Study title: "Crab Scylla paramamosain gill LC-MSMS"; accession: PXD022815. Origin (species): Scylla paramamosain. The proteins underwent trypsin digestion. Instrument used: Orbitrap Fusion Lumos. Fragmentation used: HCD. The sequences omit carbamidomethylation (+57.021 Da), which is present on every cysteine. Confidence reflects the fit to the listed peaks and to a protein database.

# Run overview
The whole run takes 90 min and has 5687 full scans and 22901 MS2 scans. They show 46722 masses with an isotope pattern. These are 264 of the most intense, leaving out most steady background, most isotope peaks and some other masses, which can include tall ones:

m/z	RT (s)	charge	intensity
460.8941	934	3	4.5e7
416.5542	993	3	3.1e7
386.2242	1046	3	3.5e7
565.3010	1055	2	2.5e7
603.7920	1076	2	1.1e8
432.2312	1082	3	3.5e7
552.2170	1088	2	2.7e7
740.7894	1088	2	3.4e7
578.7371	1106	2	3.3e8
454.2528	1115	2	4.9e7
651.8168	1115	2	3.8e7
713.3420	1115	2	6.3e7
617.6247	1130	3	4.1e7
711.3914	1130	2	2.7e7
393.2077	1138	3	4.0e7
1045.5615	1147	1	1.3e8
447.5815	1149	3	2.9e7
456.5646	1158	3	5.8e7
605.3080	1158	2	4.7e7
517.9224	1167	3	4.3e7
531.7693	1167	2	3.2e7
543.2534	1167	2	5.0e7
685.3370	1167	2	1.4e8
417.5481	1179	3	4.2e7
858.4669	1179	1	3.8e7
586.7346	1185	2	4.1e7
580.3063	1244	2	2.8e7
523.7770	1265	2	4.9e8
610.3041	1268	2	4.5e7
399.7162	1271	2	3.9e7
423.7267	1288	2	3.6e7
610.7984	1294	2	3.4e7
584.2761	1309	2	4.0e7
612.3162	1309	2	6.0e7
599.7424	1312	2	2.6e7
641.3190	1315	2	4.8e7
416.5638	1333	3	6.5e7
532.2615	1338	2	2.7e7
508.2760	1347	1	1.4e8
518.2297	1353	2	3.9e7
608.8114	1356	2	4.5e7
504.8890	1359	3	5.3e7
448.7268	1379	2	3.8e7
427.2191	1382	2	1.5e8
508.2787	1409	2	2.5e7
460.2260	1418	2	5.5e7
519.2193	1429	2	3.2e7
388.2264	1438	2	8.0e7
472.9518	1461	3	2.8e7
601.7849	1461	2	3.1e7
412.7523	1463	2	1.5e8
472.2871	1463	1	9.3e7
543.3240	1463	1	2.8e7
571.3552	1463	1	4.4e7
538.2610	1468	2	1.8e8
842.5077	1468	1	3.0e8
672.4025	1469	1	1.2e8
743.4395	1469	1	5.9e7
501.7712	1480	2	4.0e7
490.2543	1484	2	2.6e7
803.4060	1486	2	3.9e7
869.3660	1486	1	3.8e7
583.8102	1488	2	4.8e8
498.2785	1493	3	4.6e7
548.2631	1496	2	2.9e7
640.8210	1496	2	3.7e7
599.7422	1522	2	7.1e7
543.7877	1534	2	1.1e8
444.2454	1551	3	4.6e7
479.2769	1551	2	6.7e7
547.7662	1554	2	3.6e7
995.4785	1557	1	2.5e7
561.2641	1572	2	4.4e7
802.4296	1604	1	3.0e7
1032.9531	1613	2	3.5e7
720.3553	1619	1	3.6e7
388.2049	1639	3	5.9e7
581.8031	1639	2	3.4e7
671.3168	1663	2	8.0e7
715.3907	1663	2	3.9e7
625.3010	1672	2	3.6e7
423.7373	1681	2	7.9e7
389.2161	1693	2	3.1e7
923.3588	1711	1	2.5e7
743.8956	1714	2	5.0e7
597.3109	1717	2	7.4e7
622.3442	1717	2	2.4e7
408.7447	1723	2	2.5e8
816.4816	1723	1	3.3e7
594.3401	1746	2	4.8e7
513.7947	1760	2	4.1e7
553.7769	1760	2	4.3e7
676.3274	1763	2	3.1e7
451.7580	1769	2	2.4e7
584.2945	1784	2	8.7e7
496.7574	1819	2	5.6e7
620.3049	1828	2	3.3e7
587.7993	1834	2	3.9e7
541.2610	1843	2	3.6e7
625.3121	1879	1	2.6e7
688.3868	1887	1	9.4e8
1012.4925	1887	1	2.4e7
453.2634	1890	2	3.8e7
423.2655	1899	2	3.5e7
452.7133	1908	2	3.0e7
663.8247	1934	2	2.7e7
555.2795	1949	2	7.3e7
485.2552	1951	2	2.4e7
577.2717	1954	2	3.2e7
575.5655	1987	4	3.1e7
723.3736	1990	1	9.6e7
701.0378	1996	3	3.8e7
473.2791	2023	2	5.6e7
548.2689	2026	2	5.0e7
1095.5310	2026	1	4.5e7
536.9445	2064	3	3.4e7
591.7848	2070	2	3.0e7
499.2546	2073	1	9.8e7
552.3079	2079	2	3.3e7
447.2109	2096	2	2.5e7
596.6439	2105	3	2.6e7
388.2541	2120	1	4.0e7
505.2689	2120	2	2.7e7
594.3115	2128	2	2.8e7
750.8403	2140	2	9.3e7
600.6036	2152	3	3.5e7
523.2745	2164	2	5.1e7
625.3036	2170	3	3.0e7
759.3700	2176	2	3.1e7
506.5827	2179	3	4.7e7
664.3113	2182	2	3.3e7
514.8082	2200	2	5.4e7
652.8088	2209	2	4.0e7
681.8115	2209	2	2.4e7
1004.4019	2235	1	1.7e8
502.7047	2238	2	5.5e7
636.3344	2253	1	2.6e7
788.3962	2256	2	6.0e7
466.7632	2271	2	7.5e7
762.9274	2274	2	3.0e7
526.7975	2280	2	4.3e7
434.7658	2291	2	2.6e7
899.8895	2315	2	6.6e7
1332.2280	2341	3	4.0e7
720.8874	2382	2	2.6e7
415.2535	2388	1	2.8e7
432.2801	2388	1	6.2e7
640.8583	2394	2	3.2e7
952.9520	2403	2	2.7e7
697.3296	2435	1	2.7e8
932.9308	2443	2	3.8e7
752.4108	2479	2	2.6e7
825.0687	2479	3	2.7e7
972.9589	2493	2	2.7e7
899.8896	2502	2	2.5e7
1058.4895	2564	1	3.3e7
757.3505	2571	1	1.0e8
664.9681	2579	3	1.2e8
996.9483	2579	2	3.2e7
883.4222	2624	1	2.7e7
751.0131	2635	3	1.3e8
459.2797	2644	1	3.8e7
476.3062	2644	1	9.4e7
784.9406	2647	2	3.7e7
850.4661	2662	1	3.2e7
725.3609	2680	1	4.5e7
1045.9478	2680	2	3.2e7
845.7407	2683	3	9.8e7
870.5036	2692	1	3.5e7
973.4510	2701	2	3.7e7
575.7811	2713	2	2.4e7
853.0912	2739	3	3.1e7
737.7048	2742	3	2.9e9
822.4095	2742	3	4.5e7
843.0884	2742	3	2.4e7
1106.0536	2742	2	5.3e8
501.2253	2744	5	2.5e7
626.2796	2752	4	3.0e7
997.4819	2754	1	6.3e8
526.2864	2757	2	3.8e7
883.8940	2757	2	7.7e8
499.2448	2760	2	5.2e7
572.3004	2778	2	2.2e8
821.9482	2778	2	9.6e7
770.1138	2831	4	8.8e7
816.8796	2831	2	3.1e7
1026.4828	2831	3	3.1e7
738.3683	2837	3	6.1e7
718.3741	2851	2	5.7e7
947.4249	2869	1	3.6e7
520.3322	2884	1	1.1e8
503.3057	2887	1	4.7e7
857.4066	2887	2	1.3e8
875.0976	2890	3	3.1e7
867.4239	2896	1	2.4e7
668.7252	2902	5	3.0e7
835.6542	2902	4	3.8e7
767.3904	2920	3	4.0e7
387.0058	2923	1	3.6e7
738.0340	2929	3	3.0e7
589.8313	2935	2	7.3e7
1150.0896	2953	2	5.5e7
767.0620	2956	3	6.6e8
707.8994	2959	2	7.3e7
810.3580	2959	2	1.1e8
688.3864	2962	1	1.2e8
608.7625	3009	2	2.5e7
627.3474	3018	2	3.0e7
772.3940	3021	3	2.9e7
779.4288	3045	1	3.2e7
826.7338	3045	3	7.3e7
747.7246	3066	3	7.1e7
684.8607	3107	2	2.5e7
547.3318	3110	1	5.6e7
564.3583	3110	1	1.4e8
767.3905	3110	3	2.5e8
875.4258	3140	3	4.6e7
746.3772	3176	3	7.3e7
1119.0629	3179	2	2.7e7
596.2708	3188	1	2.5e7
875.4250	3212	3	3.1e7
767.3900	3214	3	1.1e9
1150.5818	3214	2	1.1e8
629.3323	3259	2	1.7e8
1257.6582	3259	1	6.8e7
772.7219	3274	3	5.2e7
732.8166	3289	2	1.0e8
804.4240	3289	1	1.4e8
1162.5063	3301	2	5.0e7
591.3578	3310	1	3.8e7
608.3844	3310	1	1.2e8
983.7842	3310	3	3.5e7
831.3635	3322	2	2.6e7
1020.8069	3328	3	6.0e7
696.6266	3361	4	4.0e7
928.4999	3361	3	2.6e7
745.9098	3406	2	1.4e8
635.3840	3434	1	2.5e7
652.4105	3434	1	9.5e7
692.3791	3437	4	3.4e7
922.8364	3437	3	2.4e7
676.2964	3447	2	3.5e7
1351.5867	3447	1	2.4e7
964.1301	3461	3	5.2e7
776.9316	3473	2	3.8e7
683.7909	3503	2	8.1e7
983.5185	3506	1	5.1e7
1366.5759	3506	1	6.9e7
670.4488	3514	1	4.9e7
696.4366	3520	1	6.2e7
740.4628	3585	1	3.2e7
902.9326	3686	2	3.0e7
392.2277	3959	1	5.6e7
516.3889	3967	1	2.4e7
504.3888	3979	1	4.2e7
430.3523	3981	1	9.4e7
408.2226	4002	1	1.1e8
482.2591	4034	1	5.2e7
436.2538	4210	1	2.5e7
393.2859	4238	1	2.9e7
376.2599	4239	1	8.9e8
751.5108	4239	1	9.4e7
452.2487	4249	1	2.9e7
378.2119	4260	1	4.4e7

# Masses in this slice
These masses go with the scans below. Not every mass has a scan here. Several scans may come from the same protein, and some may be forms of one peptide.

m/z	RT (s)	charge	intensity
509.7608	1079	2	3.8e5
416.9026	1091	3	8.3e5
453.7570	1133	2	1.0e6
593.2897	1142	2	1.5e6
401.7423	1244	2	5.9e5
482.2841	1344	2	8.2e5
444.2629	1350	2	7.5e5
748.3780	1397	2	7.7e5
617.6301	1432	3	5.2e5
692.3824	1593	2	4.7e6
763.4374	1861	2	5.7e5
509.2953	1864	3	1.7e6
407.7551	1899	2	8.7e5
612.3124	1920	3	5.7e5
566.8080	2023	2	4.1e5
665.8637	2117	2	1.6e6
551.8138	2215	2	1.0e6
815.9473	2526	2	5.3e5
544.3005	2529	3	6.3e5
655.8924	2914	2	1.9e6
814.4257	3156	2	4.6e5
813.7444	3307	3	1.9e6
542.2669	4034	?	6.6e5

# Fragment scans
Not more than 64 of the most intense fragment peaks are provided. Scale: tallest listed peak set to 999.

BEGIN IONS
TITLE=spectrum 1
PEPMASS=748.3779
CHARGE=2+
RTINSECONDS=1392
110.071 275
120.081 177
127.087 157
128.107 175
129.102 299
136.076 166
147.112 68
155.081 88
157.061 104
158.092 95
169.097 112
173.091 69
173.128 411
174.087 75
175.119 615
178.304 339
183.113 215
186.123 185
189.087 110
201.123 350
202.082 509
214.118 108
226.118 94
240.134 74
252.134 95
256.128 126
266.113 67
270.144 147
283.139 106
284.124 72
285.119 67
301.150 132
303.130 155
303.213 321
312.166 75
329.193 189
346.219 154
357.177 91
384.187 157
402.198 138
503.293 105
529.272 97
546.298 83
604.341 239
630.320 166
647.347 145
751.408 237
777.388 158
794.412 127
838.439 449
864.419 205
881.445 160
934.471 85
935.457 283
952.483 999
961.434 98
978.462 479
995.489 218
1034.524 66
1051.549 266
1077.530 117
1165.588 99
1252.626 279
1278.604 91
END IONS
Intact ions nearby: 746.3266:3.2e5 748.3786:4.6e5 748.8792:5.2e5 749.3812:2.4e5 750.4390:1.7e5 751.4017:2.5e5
Possible identities:
  VTSNVNSFTAEK[Carbamyl]R | 0.75
Source protein: CAP-Gly domain-containing protein (O3P69_019206, A0AAW0SWA1), if the peptide is right
Peak annotations:
| m/z | ion |
|---|---|
| 120.081 | imm F |
| 158.092 | y1-NH3 |
| 173.128 | a2 |
| 175.119 | y1 |
| 183.113 | b2-H2O |
| 201.123 | b2 |
| 270.144 | b3-H2O |
| 283.139 | internal SNV-H2O |
| 285.119 | internal TSN-H2O |
| 301.150 | internal SNV |
| 303.130 | internal TSN |
| 329.193 | y2-NH3 |
| 346.219 | y2 |
| 384.187 | b4-H2O |
| 402.198 | b4 |
| 529.272 | y4-NH3 |
| 546.298 | y4 |
| 630.320 | y5-NH3 |
| 647.347 | y5 |
| 777.388 | y6-NH3 |
| 794.412 | y6 |
| 864.419 | y7-NH3 |
| 881.445 | y7 |
| 978.462 | y8-NH3 |
| 995.489 | y8 |
| 1077.530 | y9-NH3 |
| 1278.604 | y11-NH3 |

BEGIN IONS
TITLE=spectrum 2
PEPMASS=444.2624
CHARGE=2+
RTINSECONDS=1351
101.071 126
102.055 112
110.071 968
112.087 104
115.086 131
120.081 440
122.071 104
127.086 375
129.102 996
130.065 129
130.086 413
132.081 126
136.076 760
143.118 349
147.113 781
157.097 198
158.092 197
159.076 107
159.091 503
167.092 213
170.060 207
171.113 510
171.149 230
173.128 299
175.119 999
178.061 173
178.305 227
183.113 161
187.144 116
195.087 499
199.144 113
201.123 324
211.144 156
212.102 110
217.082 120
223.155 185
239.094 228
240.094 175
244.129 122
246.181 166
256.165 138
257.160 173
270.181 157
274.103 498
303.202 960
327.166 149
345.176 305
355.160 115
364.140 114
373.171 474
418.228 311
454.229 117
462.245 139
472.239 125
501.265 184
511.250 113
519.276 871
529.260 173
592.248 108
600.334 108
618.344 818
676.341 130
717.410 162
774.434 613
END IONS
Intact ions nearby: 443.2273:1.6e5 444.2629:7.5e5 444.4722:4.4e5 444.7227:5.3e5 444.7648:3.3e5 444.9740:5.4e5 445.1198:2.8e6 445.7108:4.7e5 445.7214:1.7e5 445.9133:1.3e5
Possible identities:
  LGVVTDGVK | 0.99
Source protein: Electron transfer flavoprotein subunit beta (O3P69_018181, A0AAW0TIW9)
Peak annotations:
| m/z | ion |
|---|---|
| 129.102 | y1-H2O |
| 130.086 | y1-NH3 |
| 143.118 | a2 |
| 147.113 | y1 |
| 171.113 | b2 |
| 246.181 | y2 |
| 256.165 | internal GVV |
| 270.181 | b3 |
| 274.103 | internal TDG |
| 303.202 | y3 |
| 373.171 | internal VTDG |
| 418.228 | y4 |
| 501.265 | y5-H2O |
| 519.276 | y5 |
| 600.334 | y6-H2O |
| 618.344 | y6 |
| 717.410 | y7 |
| 774.434 | y8 |

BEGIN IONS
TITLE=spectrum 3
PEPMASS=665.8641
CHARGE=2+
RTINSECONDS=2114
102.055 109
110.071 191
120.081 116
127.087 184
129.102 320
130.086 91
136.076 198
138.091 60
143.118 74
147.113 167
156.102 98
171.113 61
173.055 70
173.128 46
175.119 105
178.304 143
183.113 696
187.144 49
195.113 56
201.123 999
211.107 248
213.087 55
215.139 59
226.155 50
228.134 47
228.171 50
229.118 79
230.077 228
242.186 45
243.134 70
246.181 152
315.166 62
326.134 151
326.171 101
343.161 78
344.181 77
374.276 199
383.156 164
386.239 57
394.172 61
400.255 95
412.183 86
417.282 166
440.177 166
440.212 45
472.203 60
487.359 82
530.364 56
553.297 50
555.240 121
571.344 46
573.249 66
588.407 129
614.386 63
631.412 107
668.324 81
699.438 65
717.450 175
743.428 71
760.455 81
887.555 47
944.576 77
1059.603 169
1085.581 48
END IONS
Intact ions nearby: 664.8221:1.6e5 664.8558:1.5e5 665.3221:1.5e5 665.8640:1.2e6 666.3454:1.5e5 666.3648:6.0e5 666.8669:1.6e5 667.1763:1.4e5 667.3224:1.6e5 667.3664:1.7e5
Possible identities: unknown

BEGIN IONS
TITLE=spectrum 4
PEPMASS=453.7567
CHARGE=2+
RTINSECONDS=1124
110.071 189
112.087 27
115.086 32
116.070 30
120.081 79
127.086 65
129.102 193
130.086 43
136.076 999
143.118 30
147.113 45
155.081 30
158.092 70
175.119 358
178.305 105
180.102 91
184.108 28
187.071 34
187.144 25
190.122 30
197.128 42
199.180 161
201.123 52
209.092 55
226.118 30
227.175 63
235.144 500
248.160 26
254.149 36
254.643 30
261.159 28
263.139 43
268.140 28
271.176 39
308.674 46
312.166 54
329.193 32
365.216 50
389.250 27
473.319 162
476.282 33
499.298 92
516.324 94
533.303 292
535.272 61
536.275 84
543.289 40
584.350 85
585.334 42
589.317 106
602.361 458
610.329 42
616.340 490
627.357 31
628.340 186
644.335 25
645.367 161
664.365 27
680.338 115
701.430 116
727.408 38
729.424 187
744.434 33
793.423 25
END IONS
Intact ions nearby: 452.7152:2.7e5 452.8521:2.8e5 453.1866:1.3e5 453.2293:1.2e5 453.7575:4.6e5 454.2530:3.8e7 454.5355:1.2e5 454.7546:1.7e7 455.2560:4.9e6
Possible identities:
  ILM[Oxidation]GSTIR | 0.99
Source protein: Cyclic nucleotide-binding domain-containing protein (O3P69_003903, A0AAW0UDY9)
Peak annotations:
| m/z | ion |
|---|---|
| 112.087 | imm R-NH3 |
| 158.092 | y1-NH3 |
| 175.119 | y1 |
| 199.180 | a2 |
| 227.175 | b2 |
| 271.176 | y2-NH3 |
| 389.250 | y3 |
| 476.282 | y4 |
| 533.303 | y5 |
| 616.340 | y6-CH4SO |
| 680.338 | y6 |
| 729.424 | y7-CH4SO |
| 793.423 | y7 |

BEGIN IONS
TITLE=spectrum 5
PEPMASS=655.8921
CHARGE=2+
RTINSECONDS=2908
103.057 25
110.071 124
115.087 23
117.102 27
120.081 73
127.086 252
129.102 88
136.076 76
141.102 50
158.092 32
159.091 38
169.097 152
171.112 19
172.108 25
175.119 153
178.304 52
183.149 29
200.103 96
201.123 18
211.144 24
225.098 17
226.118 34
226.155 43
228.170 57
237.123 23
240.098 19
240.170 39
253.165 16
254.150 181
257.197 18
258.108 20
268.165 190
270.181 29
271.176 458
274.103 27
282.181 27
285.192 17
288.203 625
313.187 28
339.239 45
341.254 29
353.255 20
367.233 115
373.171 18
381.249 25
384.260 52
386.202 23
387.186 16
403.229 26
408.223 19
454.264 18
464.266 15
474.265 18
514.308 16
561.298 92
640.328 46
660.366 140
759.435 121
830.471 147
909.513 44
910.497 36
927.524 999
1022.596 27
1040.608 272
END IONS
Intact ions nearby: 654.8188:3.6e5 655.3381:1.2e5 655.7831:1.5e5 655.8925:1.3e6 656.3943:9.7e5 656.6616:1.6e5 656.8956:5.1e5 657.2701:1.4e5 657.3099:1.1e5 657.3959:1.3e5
Possible identities:
  VK[Carbamyl]LPAVVSADLR | 0.80
  [Carbamyl]-VKLPAVVSADLR | 0.10
Source protein: Electron transfer flavoprotein subunit beta (O3P69_018181, A0AAW0TIW9)
Peak annotations, assuming the first:
| m/z | ion |
|---|---|
| 141.102 | internal PA-CO |
| 158.092 | y1-NH3 |
| 169.097 | internal PA |
| 171.112 | internal AV |
| 175.119 | y1 |
| 183.149 | internal LP-CO |
| 211.144 | internal LP |
| 253.165 | b2-H2O |
| 254.150 | b2-NH3 |
| 257.197 | internal K[Carbamyl]L-CO |
| 268.165 | internal PAV |
| 270.181 | internal AVV |
| 271.176 | b2 |
| 274.103 | internal SAD |
| 282.181 | internal LPA |
| 285.192 | internal K[Carbamyl]L |
| 288.203 | y2 |
| 367.233 | b3-NH3 |
| 373.171 | internal VSAD |
| 381.249 | internal LPAV |
| 384.260 | b3 |
| 386.202 | y3-NH3 |
| 387.186 | internal SADL |
| 403.229 | y3 |
| 454.264 | internal PAVVS |
| 464.266 | y9²⁺ |
| 474.265 | y4 |
| 561.298 | y5 |
| 660.366 | y6 |
| 759.435 | y7 |
| 830.471 | y8 |
| 909.513 | y9-H2O |
| 910.497 | y9-NH3 |
| 927.524 | y9 |
| 1022.596 | y10-H2O |
| 1040.608 | y10 |

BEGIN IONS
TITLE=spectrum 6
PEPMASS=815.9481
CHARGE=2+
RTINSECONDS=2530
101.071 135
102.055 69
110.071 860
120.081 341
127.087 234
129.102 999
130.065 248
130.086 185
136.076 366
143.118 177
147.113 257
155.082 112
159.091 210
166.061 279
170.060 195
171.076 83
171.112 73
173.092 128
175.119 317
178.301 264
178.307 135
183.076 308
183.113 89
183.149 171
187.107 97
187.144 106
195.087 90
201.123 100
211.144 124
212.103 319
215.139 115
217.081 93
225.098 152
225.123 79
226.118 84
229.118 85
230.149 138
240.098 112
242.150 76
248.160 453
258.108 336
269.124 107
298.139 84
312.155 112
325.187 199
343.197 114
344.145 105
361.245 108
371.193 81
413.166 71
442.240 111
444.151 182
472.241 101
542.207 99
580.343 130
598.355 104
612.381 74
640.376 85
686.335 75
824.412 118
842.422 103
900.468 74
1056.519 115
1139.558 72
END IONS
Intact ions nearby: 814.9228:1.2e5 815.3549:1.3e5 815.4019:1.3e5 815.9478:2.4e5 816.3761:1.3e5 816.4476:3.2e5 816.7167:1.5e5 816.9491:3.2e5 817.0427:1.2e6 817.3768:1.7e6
Possible identities:
  EAGIKVEDVDTLITK | 0.99
Source protein: Electron transfer flavoprotein subunit beta (O3P69_018181, A0AAW0TIW9)
Peak annotations:
| m/z | ion |
|---|---|
| 102.055 | a1 |
| 129.102 | y1-H2O |
| 130.086 | y1-NH3 |
| 147.113 | y1 |
| 173.092 | a2 |
| 183.076 | b2-H2O |
| 230.149 | y2-H2O |
| 240.098 | b3-H2O |
| 242.150 | internal AGI |
| 248.160 | y2 |
| 258.108 | b3 |
| 343.197 | a4 |
| 344.145 | internal VED |
| 361.245 | y3 |
| 371.193 | b4 |
| 472.241 | internal KVED |
| 580.343 | b6-H2O |
| 598.355 | b6 |
| 824.412 | b8-H2O |
| 842.422 | b8 |
| 1056.519 | b10 |
| 1139.558 | b11-H2O |

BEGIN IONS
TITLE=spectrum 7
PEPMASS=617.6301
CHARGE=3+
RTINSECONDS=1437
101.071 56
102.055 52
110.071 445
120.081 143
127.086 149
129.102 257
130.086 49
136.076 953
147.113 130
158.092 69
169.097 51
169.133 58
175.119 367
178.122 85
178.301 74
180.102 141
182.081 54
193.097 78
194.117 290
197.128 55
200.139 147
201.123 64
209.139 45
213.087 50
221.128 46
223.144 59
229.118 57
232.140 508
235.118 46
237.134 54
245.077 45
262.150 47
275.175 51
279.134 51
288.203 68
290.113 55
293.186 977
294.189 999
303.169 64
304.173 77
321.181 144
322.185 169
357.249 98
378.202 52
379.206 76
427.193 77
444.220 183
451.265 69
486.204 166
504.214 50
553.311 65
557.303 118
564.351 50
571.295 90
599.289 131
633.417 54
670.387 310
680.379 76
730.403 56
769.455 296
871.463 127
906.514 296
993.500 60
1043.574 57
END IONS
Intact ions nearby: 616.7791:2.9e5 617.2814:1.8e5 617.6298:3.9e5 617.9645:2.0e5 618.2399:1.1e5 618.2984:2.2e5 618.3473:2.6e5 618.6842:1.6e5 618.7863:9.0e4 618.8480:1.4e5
Possible identities:
  DGYNTEGAHHVLLPDGR | 0.99
Source protein: Cuticle protein (O3P69_014683, A0AAW0U0P4)
Peak annotations:
| m/z | ion |
|---|---|
| 102.055 | imm E |
| 110.071 | imm H |
| 136.076 | imm Y |
| 158.092 | y1-NH3 |
| 175.119 | y1 |
| 232.140 | y2 |
| 427.193 | y4-NH3 |
| 444.220 | y4 |
| 557.303 | y5 |
| 670.387 | y6 |
| 769.455 | y7 |
| 906.514 | y8 |
| 1043.574 | y9 |

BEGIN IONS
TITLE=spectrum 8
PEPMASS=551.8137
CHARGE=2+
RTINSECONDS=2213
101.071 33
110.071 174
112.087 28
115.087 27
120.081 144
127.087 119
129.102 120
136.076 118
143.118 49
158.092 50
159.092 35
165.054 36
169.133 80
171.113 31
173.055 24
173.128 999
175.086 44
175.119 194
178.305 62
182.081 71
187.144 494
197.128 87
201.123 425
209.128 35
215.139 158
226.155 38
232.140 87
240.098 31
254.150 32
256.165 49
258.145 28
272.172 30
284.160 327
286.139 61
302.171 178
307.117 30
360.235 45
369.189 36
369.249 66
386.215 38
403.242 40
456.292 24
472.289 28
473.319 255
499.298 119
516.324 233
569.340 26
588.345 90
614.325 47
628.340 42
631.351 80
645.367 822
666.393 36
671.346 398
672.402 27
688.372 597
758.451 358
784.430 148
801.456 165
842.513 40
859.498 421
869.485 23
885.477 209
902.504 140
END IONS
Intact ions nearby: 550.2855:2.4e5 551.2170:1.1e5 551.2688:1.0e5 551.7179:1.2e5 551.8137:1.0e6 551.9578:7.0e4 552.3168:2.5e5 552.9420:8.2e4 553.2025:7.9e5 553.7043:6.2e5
Possible identities:
  SLTIGDLK[Carbamyl]GR | 0.90
Source protein: CAP-Gly domain-containing protein (O3P69_019206, A0AAW0SWA1)
Peak annotations:
| m/z | ion |
|---|---|
| 112.087 | imm R-NH3 |
| 143.118 | internal IG-CO |
| 158.092 | y1-NH3 |
| 171.113 | internal IG |
| 173.055 | internal GD |
| 173.128 | a2 |
| 175.119 | y1 |
| 187.144 | internal LT-CO |
| 197.128 | internal LT-H2O |
| 201.123 | b2 |
| 215.139 | internal LT |
| 232.140 | y2 |
| 284.160 | b3-H2O |
| 286.139 | internal IGD |
| 302.171 | b3 |
| 386.215 | y3-NH3 |
| 403.242 | y3 |
| 499.298 | y4-NH3 |
| 516.324 | y4 |
| 614.325 | y5-NH3 |
| 631.351 | y5 |
| 671.346 | y6-NH3 |
| 688.372 | y6 |
| 784.430 | y7-NH3 |
| 801.456 | y7 |
| 885.477 | y8-NH3 |
| 902.504 | y8 |

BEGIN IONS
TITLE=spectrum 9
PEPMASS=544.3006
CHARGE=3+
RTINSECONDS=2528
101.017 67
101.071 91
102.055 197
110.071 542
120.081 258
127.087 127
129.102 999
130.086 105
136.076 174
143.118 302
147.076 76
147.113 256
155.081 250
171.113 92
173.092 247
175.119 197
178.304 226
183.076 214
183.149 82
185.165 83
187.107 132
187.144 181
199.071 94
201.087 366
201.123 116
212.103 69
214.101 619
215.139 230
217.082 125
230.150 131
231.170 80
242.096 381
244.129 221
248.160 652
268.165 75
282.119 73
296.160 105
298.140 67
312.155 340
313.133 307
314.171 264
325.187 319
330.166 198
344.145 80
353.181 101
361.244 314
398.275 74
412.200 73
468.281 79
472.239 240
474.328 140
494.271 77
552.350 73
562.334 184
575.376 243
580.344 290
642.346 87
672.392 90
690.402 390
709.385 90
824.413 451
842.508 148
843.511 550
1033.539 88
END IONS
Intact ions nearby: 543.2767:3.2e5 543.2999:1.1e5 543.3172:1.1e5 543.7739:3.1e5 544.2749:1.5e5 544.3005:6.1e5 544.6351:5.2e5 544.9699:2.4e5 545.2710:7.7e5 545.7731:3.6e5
Same neutral mass as scan 6, at another charge and at about the same time. Recurring here: that scan's y1, y2 and y3.
Possible identities:
  EAGIKVEDVDTLITK | 0.98
Source protein: Electron transfer flavoprotein subunit beta (O3P69_018181, A0AAW0TIW9)
Peak annotations:
| m/z | ion |
|---|---|
| 102.055 | a1 |
| 129.102 | y1-H2O |
| 130.086 | y1-NH3 |
| 147.113 | y1 |
| 173.092 | a2 |
| 183.076 | b2-H2O |
| 201.087 | b2 |
| 230.150 | y2-H2O |
| 248.160 | y2 |
| 312.155 | internal DTL-H2O |
| 330.166 | internal DTL |
| 344.145 | internal VED |
| 353.181 | b4-H2O |
| 361.244 | y3 |
| 398.275 | internal GIKV |
| 472.239 | internal KVED |
| 474.328 | y4 |
| 575.376 | y5 |
| 580.344 | b6-H2O |
| 672.392 | y6-H2O |
| 690.402 | y6 |
| 709.385 | b7-H2O |
| 824.413 | b8-H2O |
| 1033.539 | y9 |

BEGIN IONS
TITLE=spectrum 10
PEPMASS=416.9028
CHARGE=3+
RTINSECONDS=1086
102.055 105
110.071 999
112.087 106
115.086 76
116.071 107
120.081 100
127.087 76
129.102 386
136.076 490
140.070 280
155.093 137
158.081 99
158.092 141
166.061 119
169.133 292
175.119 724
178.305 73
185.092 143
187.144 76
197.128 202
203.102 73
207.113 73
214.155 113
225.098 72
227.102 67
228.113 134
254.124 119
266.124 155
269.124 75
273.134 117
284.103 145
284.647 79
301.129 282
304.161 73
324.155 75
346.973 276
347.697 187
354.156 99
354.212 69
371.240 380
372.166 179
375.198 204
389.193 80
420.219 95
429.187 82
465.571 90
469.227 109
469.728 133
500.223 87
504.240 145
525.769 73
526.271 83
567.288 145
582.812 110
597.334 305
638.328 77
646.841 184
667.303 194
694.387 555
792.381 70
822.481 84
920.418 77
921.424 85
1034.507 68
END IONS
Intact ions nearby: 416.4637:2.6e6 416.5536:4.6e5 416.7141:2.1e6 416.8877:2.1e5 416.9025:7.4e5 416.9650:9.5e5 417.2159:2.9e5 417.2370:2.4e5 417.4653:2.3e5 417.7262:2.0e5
Possible identities:
  ETPVKPPEPVR | 0.99
Source protein: SMB domain-containing protein (O3P69_002455, A0AAW0ULS7)
Peak annotations:
| m/z | ion |
|---|---|
| 102.055 | a1 |
| 112.087 | imm R-NH3 |
| 158.092 | y1-NH3 |
| 175.119 | y1 |
| 203.102 | a2 |
| 324.155 | internal PPE |
| 347.697 | y6²⁺ |
| 354.212 | y3-NH3 |
| 371.240 | y3 |
| 597.334 | y5 |
| 694.387 | y6 |
| 822.481 | y7 |

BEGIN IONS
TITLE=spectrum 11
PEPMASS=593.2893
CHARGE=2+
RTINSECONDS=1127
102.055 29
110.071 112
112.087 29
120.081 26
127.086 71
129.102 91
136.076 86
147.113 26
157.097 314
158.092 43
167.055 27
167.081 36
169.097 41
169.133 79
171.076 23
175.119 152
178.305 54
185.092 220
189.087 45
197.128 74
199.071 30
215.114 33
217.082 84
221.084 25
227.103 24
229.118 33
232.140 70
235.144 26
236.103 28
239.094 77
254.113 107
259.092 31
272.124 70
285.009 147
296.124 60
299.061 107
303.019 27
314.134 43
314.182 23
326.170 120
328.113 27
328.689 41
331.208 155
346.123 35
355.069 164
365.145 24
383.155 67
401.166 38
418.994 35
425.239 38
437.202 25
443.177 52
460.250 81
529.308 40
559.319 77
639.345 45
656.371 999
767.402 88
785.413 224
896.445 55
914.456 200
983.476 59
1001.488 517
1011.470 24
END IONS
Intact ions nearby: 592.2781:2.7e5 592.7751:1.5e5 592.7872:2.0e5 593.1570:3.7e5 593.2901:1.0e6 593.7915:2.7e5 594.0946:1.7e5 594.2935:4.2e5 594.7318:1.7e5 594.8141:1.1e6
Possible identities:
  SPSEEPVEVGR | 0.99
Source protein: Cyclic nucleotide-binding domain-containing protein (O3P69_003903, A0AAW0UDY9)
Peak annotations:
| m/z | ion |
|---|---|
| 102.055 | imm E |
| 112.087 | imm R-NH3 |
| 157.097 | a2 |
| 158.092 | y1-NH3 |
| 167.081 | b2-H2O |
| 169.133 | internal PV-CO |
| 175.119 | y1 |
| 185.092 | b2 |
| 189.087 | internal SE-CO |
| 197.128 | internal PV |
| 199.071 | internal SE-H2O |
| 215.114 | y2-NH3 |
| 217.082 | internal SE |
| 227.103 | internal EP |
| 229.118 | internal VE |
| 232.140 | y2 |
| 254.113 | b3-H2O |
| 259.092 | internal EE |
| 272.124 | b3 |
| 296.124 | internal PSE-H2O |
| 314.134 | internal PSE |
| 314.182 | y3-NH3 |
| 326.170 | internal EPV |
| 328.113 | internal SEE-H2O |
| 328.689 | y6²⁺ |
| 331.208 | y3 |
| 346.123 | internal SEE |
| 383.155 | b4-H2O |
| 401.166 | b4 |
| 425.239 | internal PVEV |
| 443.177 | internal PSEE |
| 460.250 | y4 |
| 559.319 | y5 |
| 639.345 | y6-NH3 |
| 656.371 | y6 |
| 767.402 | y7-H2O |
| 785.413 | y7 |
| 896.445 | y8-H2O |
| 914.456 | y8 |
| 983.476 | y9-H2O |
| 1001.488 | y9 |
| 1011.470 | b10 |

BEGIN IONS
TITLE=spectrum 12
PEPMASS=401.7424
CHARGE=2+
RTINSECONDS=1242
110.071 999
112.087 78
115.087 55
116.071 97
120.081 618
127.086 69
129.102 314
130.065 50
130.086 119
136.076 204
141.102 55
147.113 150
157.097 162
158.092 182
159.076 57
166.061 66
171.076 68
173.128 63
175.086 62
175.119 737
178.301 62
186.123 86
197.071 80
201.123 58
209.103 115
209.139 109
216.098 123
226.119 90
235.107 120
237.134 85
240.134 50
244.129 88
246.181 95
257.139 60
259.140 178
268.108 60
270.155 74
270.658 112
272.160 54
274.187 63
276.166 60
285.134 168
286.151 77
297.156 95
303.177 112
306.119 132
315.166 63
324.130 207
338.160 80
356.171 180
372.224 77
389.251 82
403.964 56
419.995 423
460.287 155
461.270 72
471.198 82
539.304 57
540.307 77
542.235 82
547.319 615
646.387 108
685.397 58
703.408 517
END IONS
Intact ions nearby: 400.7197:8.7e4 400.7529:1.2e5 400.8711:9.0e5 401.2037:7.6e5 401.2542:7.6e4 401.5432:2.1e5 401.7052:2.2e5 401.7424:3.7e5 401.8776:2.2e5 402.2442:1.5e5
Possible identities:
  VGVSALTR | 0.99
Source protein: carbonyl reductase (NADPH) (O3P69_012113, A0AAW0TEV2)
Peak annotations:
| m/z | ion |
|---|---|
| 112.087 | imm R-NH3 |
| 129.102 | a2 |
| 157.097 | b2 |
| 158.092 | y1-NH3 |
| 175.119 | y1 |
| 226.119 | internal GVS-H2O |
| 244.129 | internal GVS |
| 259.140 | y2-NH3 |
| 272.160 | internal SAL |
| 276.166 | y2 |
| 315.166 | internal GVSA |
| 372.224 | y3-NH3 |
| 389.251 | y3 |
| 460.287 | y4 |
| 547.319 | y5 |
| 646.387 | y6 |
| 685.397 | y7-H2O |
| 703.408 | y7 |

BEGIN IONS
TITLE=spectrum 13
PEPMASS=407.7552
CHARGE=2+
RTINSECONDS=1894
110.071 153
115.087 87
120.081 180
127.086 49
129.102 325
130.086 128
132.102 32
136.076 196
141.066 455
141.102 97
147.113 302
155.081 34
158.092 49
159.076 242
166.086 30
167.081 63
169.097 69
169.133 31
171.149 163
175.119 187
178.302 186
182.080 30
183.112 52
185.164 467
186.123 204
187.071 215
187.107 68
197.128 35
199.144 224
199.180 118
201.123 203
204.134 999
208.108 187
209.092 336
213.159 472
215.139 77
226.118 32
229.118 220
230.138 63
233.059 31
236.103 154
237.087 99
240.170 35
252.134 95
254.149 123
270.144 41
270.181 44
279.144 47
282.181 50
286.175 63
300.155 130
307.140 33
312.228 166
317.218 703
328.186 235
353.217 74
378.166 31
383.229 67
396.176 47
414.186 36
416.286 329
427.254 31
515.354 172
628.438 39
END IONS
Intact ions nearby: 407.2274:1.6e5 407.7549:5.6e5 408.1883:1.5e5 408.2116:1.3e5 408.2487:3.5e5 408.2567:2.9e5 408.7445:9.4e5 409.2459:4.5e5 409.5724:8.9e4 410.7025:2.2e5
Possible identities:
  ADLVVLGK | 0.99
Source protein: Electron transfer flavoprotein subunit beta (O3P69_018181, A0AAW0TIW9)
Peak annotations:
| m/z | ion |
|---|---|
| 129.102 | y1-H2O |
| 130.086 | y1-NH3 |
| 147.113 | y1 |
| 159.076 | a2 |
| 186.123 | y2-H2O |
| 187.071 | b2 |
| 187.107 | y2-NH3 |
| 204.134 | y2 |
| 270.181 | internal VLG |
| 300.155 | b3 |
| 312.228 | internal LVV |
| 317.218 | y3 |
| 328.186 | internal DLV |
| 416.286 | y4 |
| 427.254 | internal DLVV |
| 515.354 | y5 |
| 628.438 | y6 |

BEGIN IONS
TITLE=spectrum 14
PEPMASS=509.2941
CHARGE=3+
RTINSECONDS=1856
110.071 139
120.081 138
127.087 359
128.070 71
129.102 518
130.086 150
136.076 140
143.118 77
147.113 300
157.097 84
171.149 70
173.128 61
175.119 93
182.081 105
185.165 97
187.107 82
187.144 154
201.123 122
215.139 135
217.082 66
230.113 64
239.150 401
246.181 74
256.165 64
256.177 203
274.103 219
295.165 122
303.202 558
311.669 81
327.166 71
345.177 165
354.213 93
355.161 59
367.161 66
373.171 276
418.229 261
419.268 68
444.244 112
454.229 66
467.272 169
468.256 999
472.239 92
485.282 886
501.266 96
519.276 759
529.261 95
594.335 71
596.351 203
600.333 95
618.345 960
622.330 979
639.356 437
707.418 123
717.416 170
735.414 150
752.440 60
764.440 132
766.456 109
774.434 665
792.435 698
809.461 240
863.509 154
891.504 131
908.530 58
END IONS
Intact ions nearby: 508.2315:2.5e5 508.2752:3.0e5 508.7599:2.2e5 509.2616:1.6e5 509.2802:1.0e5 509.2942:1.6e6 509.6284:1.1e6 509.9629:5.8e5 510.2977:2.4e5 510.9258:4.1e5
Against scan 2, this peptide measures about 638.35 Da heavier. The peaks in common include that scan's y1, y2, y3, y4, y5, y6, y7 and y8. Shifted by that mass: that scan's b2 to 809.461 (b7 here), b3 to 908.530 (b8 here).
Possible identities:
  VRPDK[Carbamyl]LGVVTDGVK | 0.90
Source protein: Electron transfer flavoprotein subunit beta (O3P69_018181, A0AAW0TIW9)
Peak annotations:
| m/z | ion |
|---|---|
| 120.081 | b2-NH3²⁺ |
| 129.102 | y1-H2O |
| 130.086 | y1-NH3 |
| 147.113 | y1 |
| 157.097 | internal GV |
| 173.128 | internal VT-CO |
| 201.123 | internal VT |
| 217.082 | internal TD |
| 239.150 | b2-NH3 |
| 246.181 | y2 |
| 256.165 | internal GVV |
| 256.177 | b2 |
| 274.103 | internal TDG |
| 303.202 | y3 |
| 311.669 | b5-NH3²⁺ |
| 373.171 | internal VTDG |
| 418.229 | y4 |
| 468.256 | b4 |
| 501.266 | y5-H2O |
| 519.276 | y5 |
| 600.333 | y6-H2O |
| 618.345 | y6 |
| 622.330 | b5-NH3 |
| 639.356 | b5 |
| 717.416 | y7 |
| 735.414 | b6-NH3 |
| 752.440 | b6 |
| 774.434 | y8 |
| 792.435 | b7-NH3 |
| 809.461 | b7 |
| 891.504 | b8-NH3 |
| 908.530 | b8 |

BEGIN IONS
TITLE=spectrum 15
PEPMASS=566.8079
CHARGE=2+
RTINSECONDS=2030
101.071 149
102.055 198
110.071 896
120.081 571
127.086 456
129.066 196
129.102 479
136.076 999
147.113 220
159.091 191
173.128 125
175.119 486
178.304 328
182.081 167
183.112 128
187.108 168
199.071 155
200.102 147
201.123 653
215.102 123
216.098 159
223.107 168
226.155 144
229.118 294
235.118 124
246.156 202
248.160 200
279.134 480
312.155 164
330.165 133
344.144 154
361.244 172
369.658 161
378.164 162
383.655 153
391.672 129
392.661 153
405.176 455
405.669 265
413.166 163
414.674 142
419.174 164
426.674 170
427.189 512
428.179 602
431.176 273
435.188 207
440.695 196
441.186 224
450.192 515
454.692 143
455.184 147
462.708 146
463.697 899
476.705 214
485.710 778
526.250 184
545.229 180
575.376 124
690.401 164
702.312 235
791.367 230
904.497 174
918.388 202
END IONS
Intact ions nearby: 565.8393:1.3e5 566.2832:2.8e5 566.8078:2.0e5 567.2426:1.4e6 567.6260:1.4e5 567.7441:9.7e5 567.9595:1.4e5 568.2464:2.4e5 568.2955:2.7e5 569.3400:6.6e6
Compared with scan 9, the neutral mass is about 498.28 Da lighter. Recurring here: that scan's y1, y2, y3, y5 and y6.
Possible identities:
  VEDVDTLITK | 0.90
Source protein: Electron transfer flavoprotein subunit beta (O3P69_018181, A0AAW0TIW9)
Peak annotations:
| m/z | ion |
|---|---|
| 102.055 | imm E |
| 129.102 | y1-H2O |
| 147.113 | y1 |
| 201.123 | a2 |
| 229.118 | b2 |
| 248.160 | y2 |
| 344.144 | b3 |
| 361.244 | y3 |
| 575.376 | y5 |
| 690.401 | y6 |
| 904.497 | y8 |

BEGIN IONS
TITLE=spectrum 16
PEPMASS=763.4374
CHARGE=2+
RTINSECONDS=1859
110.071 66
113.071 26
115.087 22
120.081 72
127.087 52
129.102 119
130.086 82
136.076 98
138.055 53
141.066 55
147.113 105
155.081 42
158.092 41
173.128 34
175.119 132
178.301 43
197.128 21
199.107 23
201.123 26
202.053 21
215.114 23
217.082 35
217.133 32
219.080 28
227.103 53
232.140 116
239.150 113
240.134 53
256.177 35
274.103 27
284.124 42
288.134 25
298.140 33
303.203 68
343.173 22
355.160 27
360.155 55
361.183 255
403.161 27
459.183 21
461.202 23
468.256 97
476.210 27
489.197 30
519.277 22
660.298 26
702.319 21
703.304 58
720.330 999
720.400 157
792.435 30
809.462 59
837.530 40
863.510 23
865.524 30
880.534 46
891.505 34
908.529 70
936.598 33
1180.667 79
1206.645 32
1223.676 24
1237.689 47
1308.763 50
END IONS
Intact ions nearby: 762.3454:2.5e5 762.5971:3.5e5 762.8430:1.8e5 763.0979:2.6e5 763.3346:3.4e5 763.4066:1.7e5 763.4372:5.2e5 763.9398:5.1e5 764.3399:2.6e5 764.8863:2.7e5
The same neutral mass as scan 14, at another charge and at about the same time. The peaks in common include that scan's b2, b4, b7, b8, y1, y3 and y5.
Possible identities:
  VRPDK[Carbamyl]LGVVTDGVK | 0.90
Source protein: Electron transfer flavoprotein subunit beta (O3P69_018181, A0AAW0TIW9)
Peak annotations:
| m/z | ion |
|---|---|
| 129.102 | y1-H2O |
| 130.086 | y1-NH3 |
| 147.113 | y1 |
| 239.150 | b2-NH3 |
| 256.177 | b2 |
| 303.203 | y3 |
| 468.256 | b4 |
| 519.277 | y5 |
| 792.435 | b7-NH3 |
| 809.462 | b7 |
| 880.534 | a8 |
| 891.505 | b8-NH3 |
| 908.529 | b8 |
| 1206.645 | b11-NH3 |
| 1223.676 | b11 |

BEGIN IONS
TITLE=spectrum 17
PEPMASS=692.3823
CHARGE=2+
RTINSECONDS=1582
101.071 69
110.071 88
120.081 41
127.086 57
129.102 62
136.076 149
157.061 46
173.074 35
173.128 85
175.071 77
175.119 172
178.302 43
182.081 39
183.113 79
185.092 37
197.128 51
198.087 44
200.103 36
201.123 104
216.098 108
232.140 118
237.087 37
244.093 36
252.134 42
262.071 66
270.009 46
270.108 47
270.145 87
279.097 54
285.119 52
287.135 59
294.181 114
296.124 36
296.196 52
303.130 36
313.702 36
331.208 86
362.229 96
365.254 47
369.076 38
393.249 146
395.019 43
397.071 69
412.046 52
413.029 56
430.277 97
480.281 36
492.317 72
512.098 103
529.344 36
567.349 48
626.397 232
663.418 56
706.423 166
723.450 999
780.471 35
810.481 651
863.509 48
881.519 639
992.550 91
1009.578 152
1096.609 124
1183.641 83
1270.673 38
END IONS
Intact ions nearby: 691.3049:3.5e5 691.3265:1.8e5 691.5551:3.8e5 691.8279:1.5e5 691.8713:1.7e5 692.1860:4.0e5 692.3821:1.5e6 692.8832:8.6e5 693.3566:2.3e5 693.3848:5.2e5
Possible identities:
  LSSSQASPPVVVGR | 0.99
Source protein: SMB domain-containing protein (O3P69_002455, A0AAW0ULS7)
Peak annotations:
| m/z | ion |
|---|---|
| 101.071 | imm Q |
| 157.061 | internal SS-H2O |
| 173.128 | a2 |
| 175.071 | internal SS |
| 175.119 | y1 |
| 183.113 | b2-H2O |
| 185.092 | internal SP |
| 197.128 | internal PV |
| 198.087 | internal SQ-H2O |
| 200.103 | internal QA |
| 201.123 | b2 |
| 216.098 | internal SQ |
| 232.140 | y2 |
| 270.145 | b3-H2O |
| 285.119 | internal SSQ-H2O |
| 287.135 | internal SQA |
| 294.181 | internal PPV |
| 296.196 | internal PVV |
| 303.130 | internal SSQ |
| 331.208 | y3 |
| 362.229 | y7²⁺ |
| 393.249 | internal PPVV |
| 430.277 | y4 |
| 492.317 | internal PPVVV |
| 529.344 | y5 |
| 626.397 | y6 |
| 706.423 | y7-NH3 |
| 723.450 | y7 |
| 810.481 | y8 |
| 863.509 | y9-H2O |
| 881.519 | y9 |
| 992.550 | y10-NH3 |
| 1009.578 | y10 |
| 1096.609 | y11 |
| 1183.641 | y12 |
| 1270.673 | y13 |

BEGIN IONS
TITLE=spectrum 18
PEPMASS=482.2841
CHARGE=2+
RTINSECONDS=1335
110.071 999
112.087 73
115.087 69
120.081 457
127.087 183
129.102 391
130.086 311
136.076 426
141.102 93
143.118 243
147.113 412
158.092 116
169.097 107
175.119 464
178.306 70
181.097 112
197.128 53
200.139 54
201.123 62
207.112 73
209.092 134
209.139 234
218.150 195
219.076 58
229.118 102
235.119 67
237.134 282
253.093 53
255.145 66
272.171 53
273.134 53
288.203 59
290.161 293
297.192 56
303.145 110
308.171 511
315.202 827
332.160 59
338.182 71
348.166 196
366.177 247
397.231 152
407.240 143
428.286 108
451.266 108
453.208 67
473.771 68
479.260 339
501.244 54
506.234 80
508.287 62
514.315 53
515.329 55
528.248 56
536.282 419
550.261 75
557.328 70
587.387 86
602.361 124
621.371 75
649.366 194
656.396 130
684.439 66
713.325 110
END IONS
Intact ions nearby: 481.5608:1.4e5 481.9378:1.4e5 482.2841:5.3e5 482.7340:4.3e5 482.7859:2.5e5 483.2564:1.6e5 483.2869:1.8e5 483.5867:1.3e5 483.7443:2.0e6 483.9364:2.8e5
Possible identities:
  GIHVEIPAK | 0.99
Source protein: Electron transfer flavoprotein subunit beta (O3P69_018181, A0AAW0TIW9)
Peak annotations:
| m/z | ion |
|---|---|
| 110.071 | imm H |
| 129.102 | y1-H2O |
| 130.086 | y1-NH3 |
| 141.102 | internal PA-CO |
| 143.118 | a2 |
| 147.113 | y1 |
| 169.097 | internal PA |
| 200.139 | y2-H2O |
| 201.123 | y2-NH3 |
| 209.139 | internal HV-CO |
| 218.150 | y2 |
| 229.118 | internal VE |
| 237.134 | internal HV |
| 290.161 | b3-H2O |
| 297.192 | y3-H2O |
| 308.171 | b3 |
| 315.202 | y3 |
| 348.166 | internal HVE-H2O |
| 366.177 | internal HVE |
| 397.231 | y7²⁺ |
| 407.240 | b4 |
| 428.286 | y4 |
| 473.771 | prec-NH3²⁺ |
| 479.260 | internal IHVE |
| 508.287 | a5 |
| 536.282 | b5 |
| 557.328 | y5 |
| 621.371 | a6 |
| 649.366 | b6 |
| 656.396 | y6 |

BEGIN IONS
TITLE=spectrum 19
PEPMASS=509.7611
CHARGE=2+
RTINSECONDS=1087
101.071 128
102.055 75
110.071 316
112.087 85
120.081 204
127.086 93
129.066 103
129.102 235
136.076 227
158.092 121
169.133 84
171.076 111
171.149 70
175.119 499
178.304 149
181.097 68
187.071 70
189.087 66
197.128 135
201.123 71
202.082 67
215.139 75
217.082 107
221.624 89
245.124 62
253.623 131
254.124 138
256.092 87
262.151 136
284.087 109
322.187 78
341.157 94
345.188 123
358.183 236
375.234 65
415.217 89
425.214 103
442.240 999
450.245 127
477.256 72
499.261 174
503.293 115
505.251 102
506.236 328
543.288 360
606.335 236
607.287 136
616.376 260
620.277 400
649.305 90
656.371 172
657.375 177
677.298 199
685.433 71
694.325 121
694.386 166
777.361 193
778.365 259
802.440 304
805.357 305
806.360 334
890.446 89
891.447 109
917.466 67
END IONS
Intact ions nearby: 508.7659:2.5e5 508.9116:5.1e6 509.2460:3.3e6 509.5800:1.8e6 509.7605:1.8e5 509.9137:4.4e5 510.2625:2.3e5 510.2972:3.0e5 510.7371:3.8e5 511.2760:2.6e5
Possible identities:
  TDGELQVTR | 0.99
Source protein: Electron transfer flavoprotein subunit beta (O3P69_018181, A0AAW0TIW9)
Peak annotations:
| m/z | ion |
|---|---|
| 101.071 | imm Q |
| 102.055 | imm E |
| 112.087 | imm R-NH3 |
| 158.092 | y1-NH3 |
| 175.119 | y1 |
| 189.087 | a2 |
| 217.082 | b2 |
| 256.092 | b3-H2O |
| 375.234 | y3 |
| 503.293 | y4 |
| 616.376 | y5 |
| 802.440 | y7 |
| 917.466 | y8 |

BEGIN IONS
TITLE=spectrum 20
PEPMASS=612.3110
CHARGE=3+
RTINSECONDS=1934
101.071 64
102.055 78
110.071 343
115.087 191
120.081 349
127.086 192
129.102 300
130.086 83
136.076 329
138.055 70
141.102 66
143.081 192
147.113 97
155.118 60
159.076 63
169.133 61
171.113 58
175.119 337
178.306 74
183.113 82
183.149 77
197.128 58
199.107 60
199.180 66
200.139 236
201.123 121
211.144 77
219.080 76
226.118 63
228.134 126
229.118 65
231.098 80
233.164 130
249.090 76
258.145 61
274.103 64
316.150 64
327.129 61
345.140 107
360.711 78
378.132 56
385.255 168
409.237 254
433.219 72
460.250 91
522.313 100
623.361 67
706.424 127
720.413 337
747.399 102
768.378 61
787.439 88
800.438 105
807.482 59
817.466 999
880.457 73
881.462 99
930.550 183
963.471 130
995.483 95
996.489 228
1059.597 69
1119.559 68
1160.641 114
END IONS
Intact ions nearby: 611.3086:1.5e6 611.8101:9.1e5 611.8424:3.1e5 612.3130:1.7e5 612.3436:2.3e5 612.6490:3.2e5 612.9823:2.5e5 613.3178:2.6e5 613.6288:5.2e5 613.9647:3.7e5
Possible identities: no peptide assigned

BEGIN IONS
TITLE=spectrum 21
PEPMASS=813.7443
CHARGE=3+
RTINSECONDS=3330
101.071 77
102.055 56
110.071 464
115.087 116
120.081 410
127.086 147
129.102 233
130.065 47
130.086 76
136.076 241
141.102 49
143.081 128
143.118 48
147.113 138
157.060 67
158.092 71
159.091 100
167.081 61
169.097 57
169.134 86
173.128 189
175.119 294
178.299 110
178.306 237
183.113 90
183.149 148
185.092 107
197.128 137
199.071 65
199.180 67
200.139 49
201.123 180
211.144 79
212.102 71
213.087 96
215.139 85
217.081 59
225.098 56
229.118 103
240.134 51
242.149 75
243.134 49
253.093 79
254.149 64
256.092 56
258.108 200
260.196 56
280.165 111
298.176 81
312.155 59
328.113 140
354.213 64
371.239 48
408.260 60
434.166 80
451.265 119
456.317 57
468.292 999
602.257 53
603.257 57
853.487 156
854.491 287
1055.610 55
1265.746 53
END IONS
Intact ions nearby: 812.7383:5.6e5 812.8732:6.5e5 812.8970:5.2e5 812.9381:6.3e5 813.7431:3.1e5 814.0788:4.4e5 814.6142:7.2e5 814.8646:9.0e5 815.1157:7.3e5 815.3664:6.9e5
Possible identities:
  AADLGVDTTSHFEVLEVADPPVR picked at isotope +1 | 0.60
Source protein: Electron transfer flavoprotein subunit beta (O3P69_018181, A0AAW0TIW9), if the peptide is right
Peak annotations:
| m/z | ion |
|---|---|
| 102.055 | imm E |
| 110.071 | imm H |
| 115.087 | a2 |
| 120.081 | imm F |
| 143.081 | b2 |
| 158.092 | y1-NH3 |
| 175.119 | y1 |
| 258.108 | b3 |
| 354.213 | y3-NH3 |
| 371.239 | y3 |
| 451.265 | y4-NH3 |
| 468.292 | y4 |

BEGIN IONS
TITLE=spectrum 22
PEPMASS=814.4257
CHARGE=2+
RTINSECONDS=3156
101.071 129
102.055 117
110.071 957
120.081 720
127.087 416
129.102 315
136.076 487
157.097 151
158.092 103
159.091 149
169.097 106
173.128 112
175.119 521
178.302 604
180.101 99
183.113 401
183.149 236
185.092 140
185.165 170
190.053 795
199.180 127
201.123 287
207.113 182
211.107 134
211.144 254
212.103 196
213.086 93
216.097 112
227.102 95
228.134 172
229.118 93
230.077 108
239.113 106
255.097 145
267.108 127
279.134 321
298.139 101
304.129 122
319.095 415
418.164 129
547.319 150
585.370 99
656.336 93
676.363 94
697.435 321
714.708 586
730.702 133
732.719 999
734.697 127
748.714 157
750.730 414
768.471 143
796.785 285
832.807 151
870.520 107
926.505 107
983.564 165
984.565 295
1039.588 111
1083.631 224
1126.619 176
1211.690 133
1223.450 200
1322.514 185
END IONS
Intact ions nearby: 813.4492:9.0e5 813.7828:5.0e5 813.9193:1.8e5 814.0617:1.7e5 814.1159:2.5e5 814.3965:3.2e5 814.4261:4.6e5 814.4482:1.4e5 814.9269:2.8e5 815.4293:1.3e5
Possible identities:
  [Acetyl]-M[Oxidation]EVQVNTAPLVNVR | 0.99
Source protein: CAP-Gly domain-containing protein (O3P69_019206, A0AAW0SWA1)
Peak annotations:
| m/z | ion |
|---|---|
| 101.071 | imm Q |
| 102.055 | imm E |
| 158.092 | y1-NH3 |
| 175.119 | y1 |
| 190.053 | b1 |
| 255.097 | b2-CH4SO |
| 319.095 | b2 |
| 418.164 | b3 |
| 697.435 | y6 |
| 768.471 | y7 |
| 983.564 | y9 |

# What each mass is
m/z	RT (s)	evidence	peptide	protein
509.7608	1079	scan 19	TDGELQVTR	Electron transfer flavoprotein subunit beta (A0AAW0TIW9)
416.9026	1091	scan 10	ETPVKPPEPVR	SMB domain-containing protein (A0AAW0ULS7)
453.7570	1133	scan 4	ILM[Oxidation]GSTIR	Cyclic nucleotide-binding domain-containing protein (A0AAW0UDY9)
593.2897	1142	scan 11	SPSEEPVEVGR	Cyclic nucleotide-binding domain-containing protein (A0AAW0UDY9)
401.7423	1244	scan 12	VGVSALTR	carbonyl reductase (NADPH) (A0AAW0TEV2)
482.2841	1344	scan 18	GIHVEIPAK	Electron transfer flavoprotein subunit beta (A0AAW0TIW9)
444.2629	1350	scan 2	LGVVTDGVK	Electron transfer flavoprotein subunit beta (A0AAW0TIW9)
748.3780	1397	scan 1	VTSNVNSFTAEK[Carbamyl]R (uncertain)	CAP-Gly domain-containing protein (A0AAW0SWA1), if the peptide is right
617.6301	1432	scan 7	DGYNTEGAHHVLLPDGR	Cuticle protein (A0AAW0U0P4)
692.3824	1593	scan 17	LSSSQASPPVVVGR	SMB domain-containing protein (A0AAW0ULS7)
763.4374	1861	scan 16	VRPDK[Carbamyl]LGVVTDGVK	Electron transfer flavoprotein subunit beta (A0AAW0TIW9)
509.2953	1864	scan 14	VRPDK[Carbamyl]LGVVTDGVK	Electron transfer flavoprotein subunit beta (A0AAW0TIW9)
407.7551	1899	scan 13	ADLVVLGK	Electron transfer flavoprotein subunit beta (A0AAW0TIW9)
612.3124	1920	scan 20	not assigned	-
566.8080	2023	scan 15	VEDVDTLITK	Electron transfer flavoprotein subunit beta (A0AAW0TIW9)
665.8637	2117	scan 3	not assigned	-
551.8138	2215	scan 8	SLTIGDLK[Carbamyl]GR	CAP-Gly domain-containing protein (A0AAW0SWA1)
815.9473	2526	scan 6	EAGIKVEDVDTLITK	Electron transfer flavoprotein subunit beta (A0AAW0TIW9)
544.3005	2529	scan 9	EAGIKVEDVDTLITK	Electron transfer flavoprotein subunit beta (A0AAW0TIW9)
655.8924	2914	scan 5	VK[Carbamyl]LPAVVSADLR (site uncertain)	Electron transfer flavoprotein subunit beta (A0AAW0TIW9)
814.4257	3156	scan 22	[Acetyl]-M[Oxidation]EVQVNTAPLVNVR	CAP-Gly domain-containing protein (A0AAW0SWA1)
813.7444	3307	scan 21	AADLGVDTTSHFEVLEVADPPVR picked at isotope +1 (uncertain)	Electron transfer flavoprotein subunit beta (A0AAW0TIW9), if the peptide is right
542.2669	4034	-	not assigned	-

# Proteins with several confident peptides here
- Scans 2, 5, 6, 9, 13, 14, 15, 16, 18 and 19: 8 peptides of Electron transfer flavoprotein subunit beta (O3P69_018181, A0AAW0TIW9). These scans cover residues 21-34, 85-93, 116-123, 155-163, 174-185 and 233-247 of its 254 residues. Scan 21 may belong here too.
- Scans 4 and 11: 2 peptides of Cyclic nucleotide-binding domain-containing protein (O3P69_003903, A0AAW0UDY9). These scans cover residues 193-200 and 266-276 of its 340 residues.
- Scans 8 and 22: 2 peptides of CAP-Gly domain-containing protein (O3P69_019206, A0AAW0SWA1). These scans cover residues 1-14 and 31-40 of its 447 residues. Scan 1 may belong here too.
- Scans 10 and 17: 2 peptides of SMB domain-containing protein (O3P69_002455, A0AAW0ULS7). These scans cover residues 94-104 and 154-167 of its 207 residues.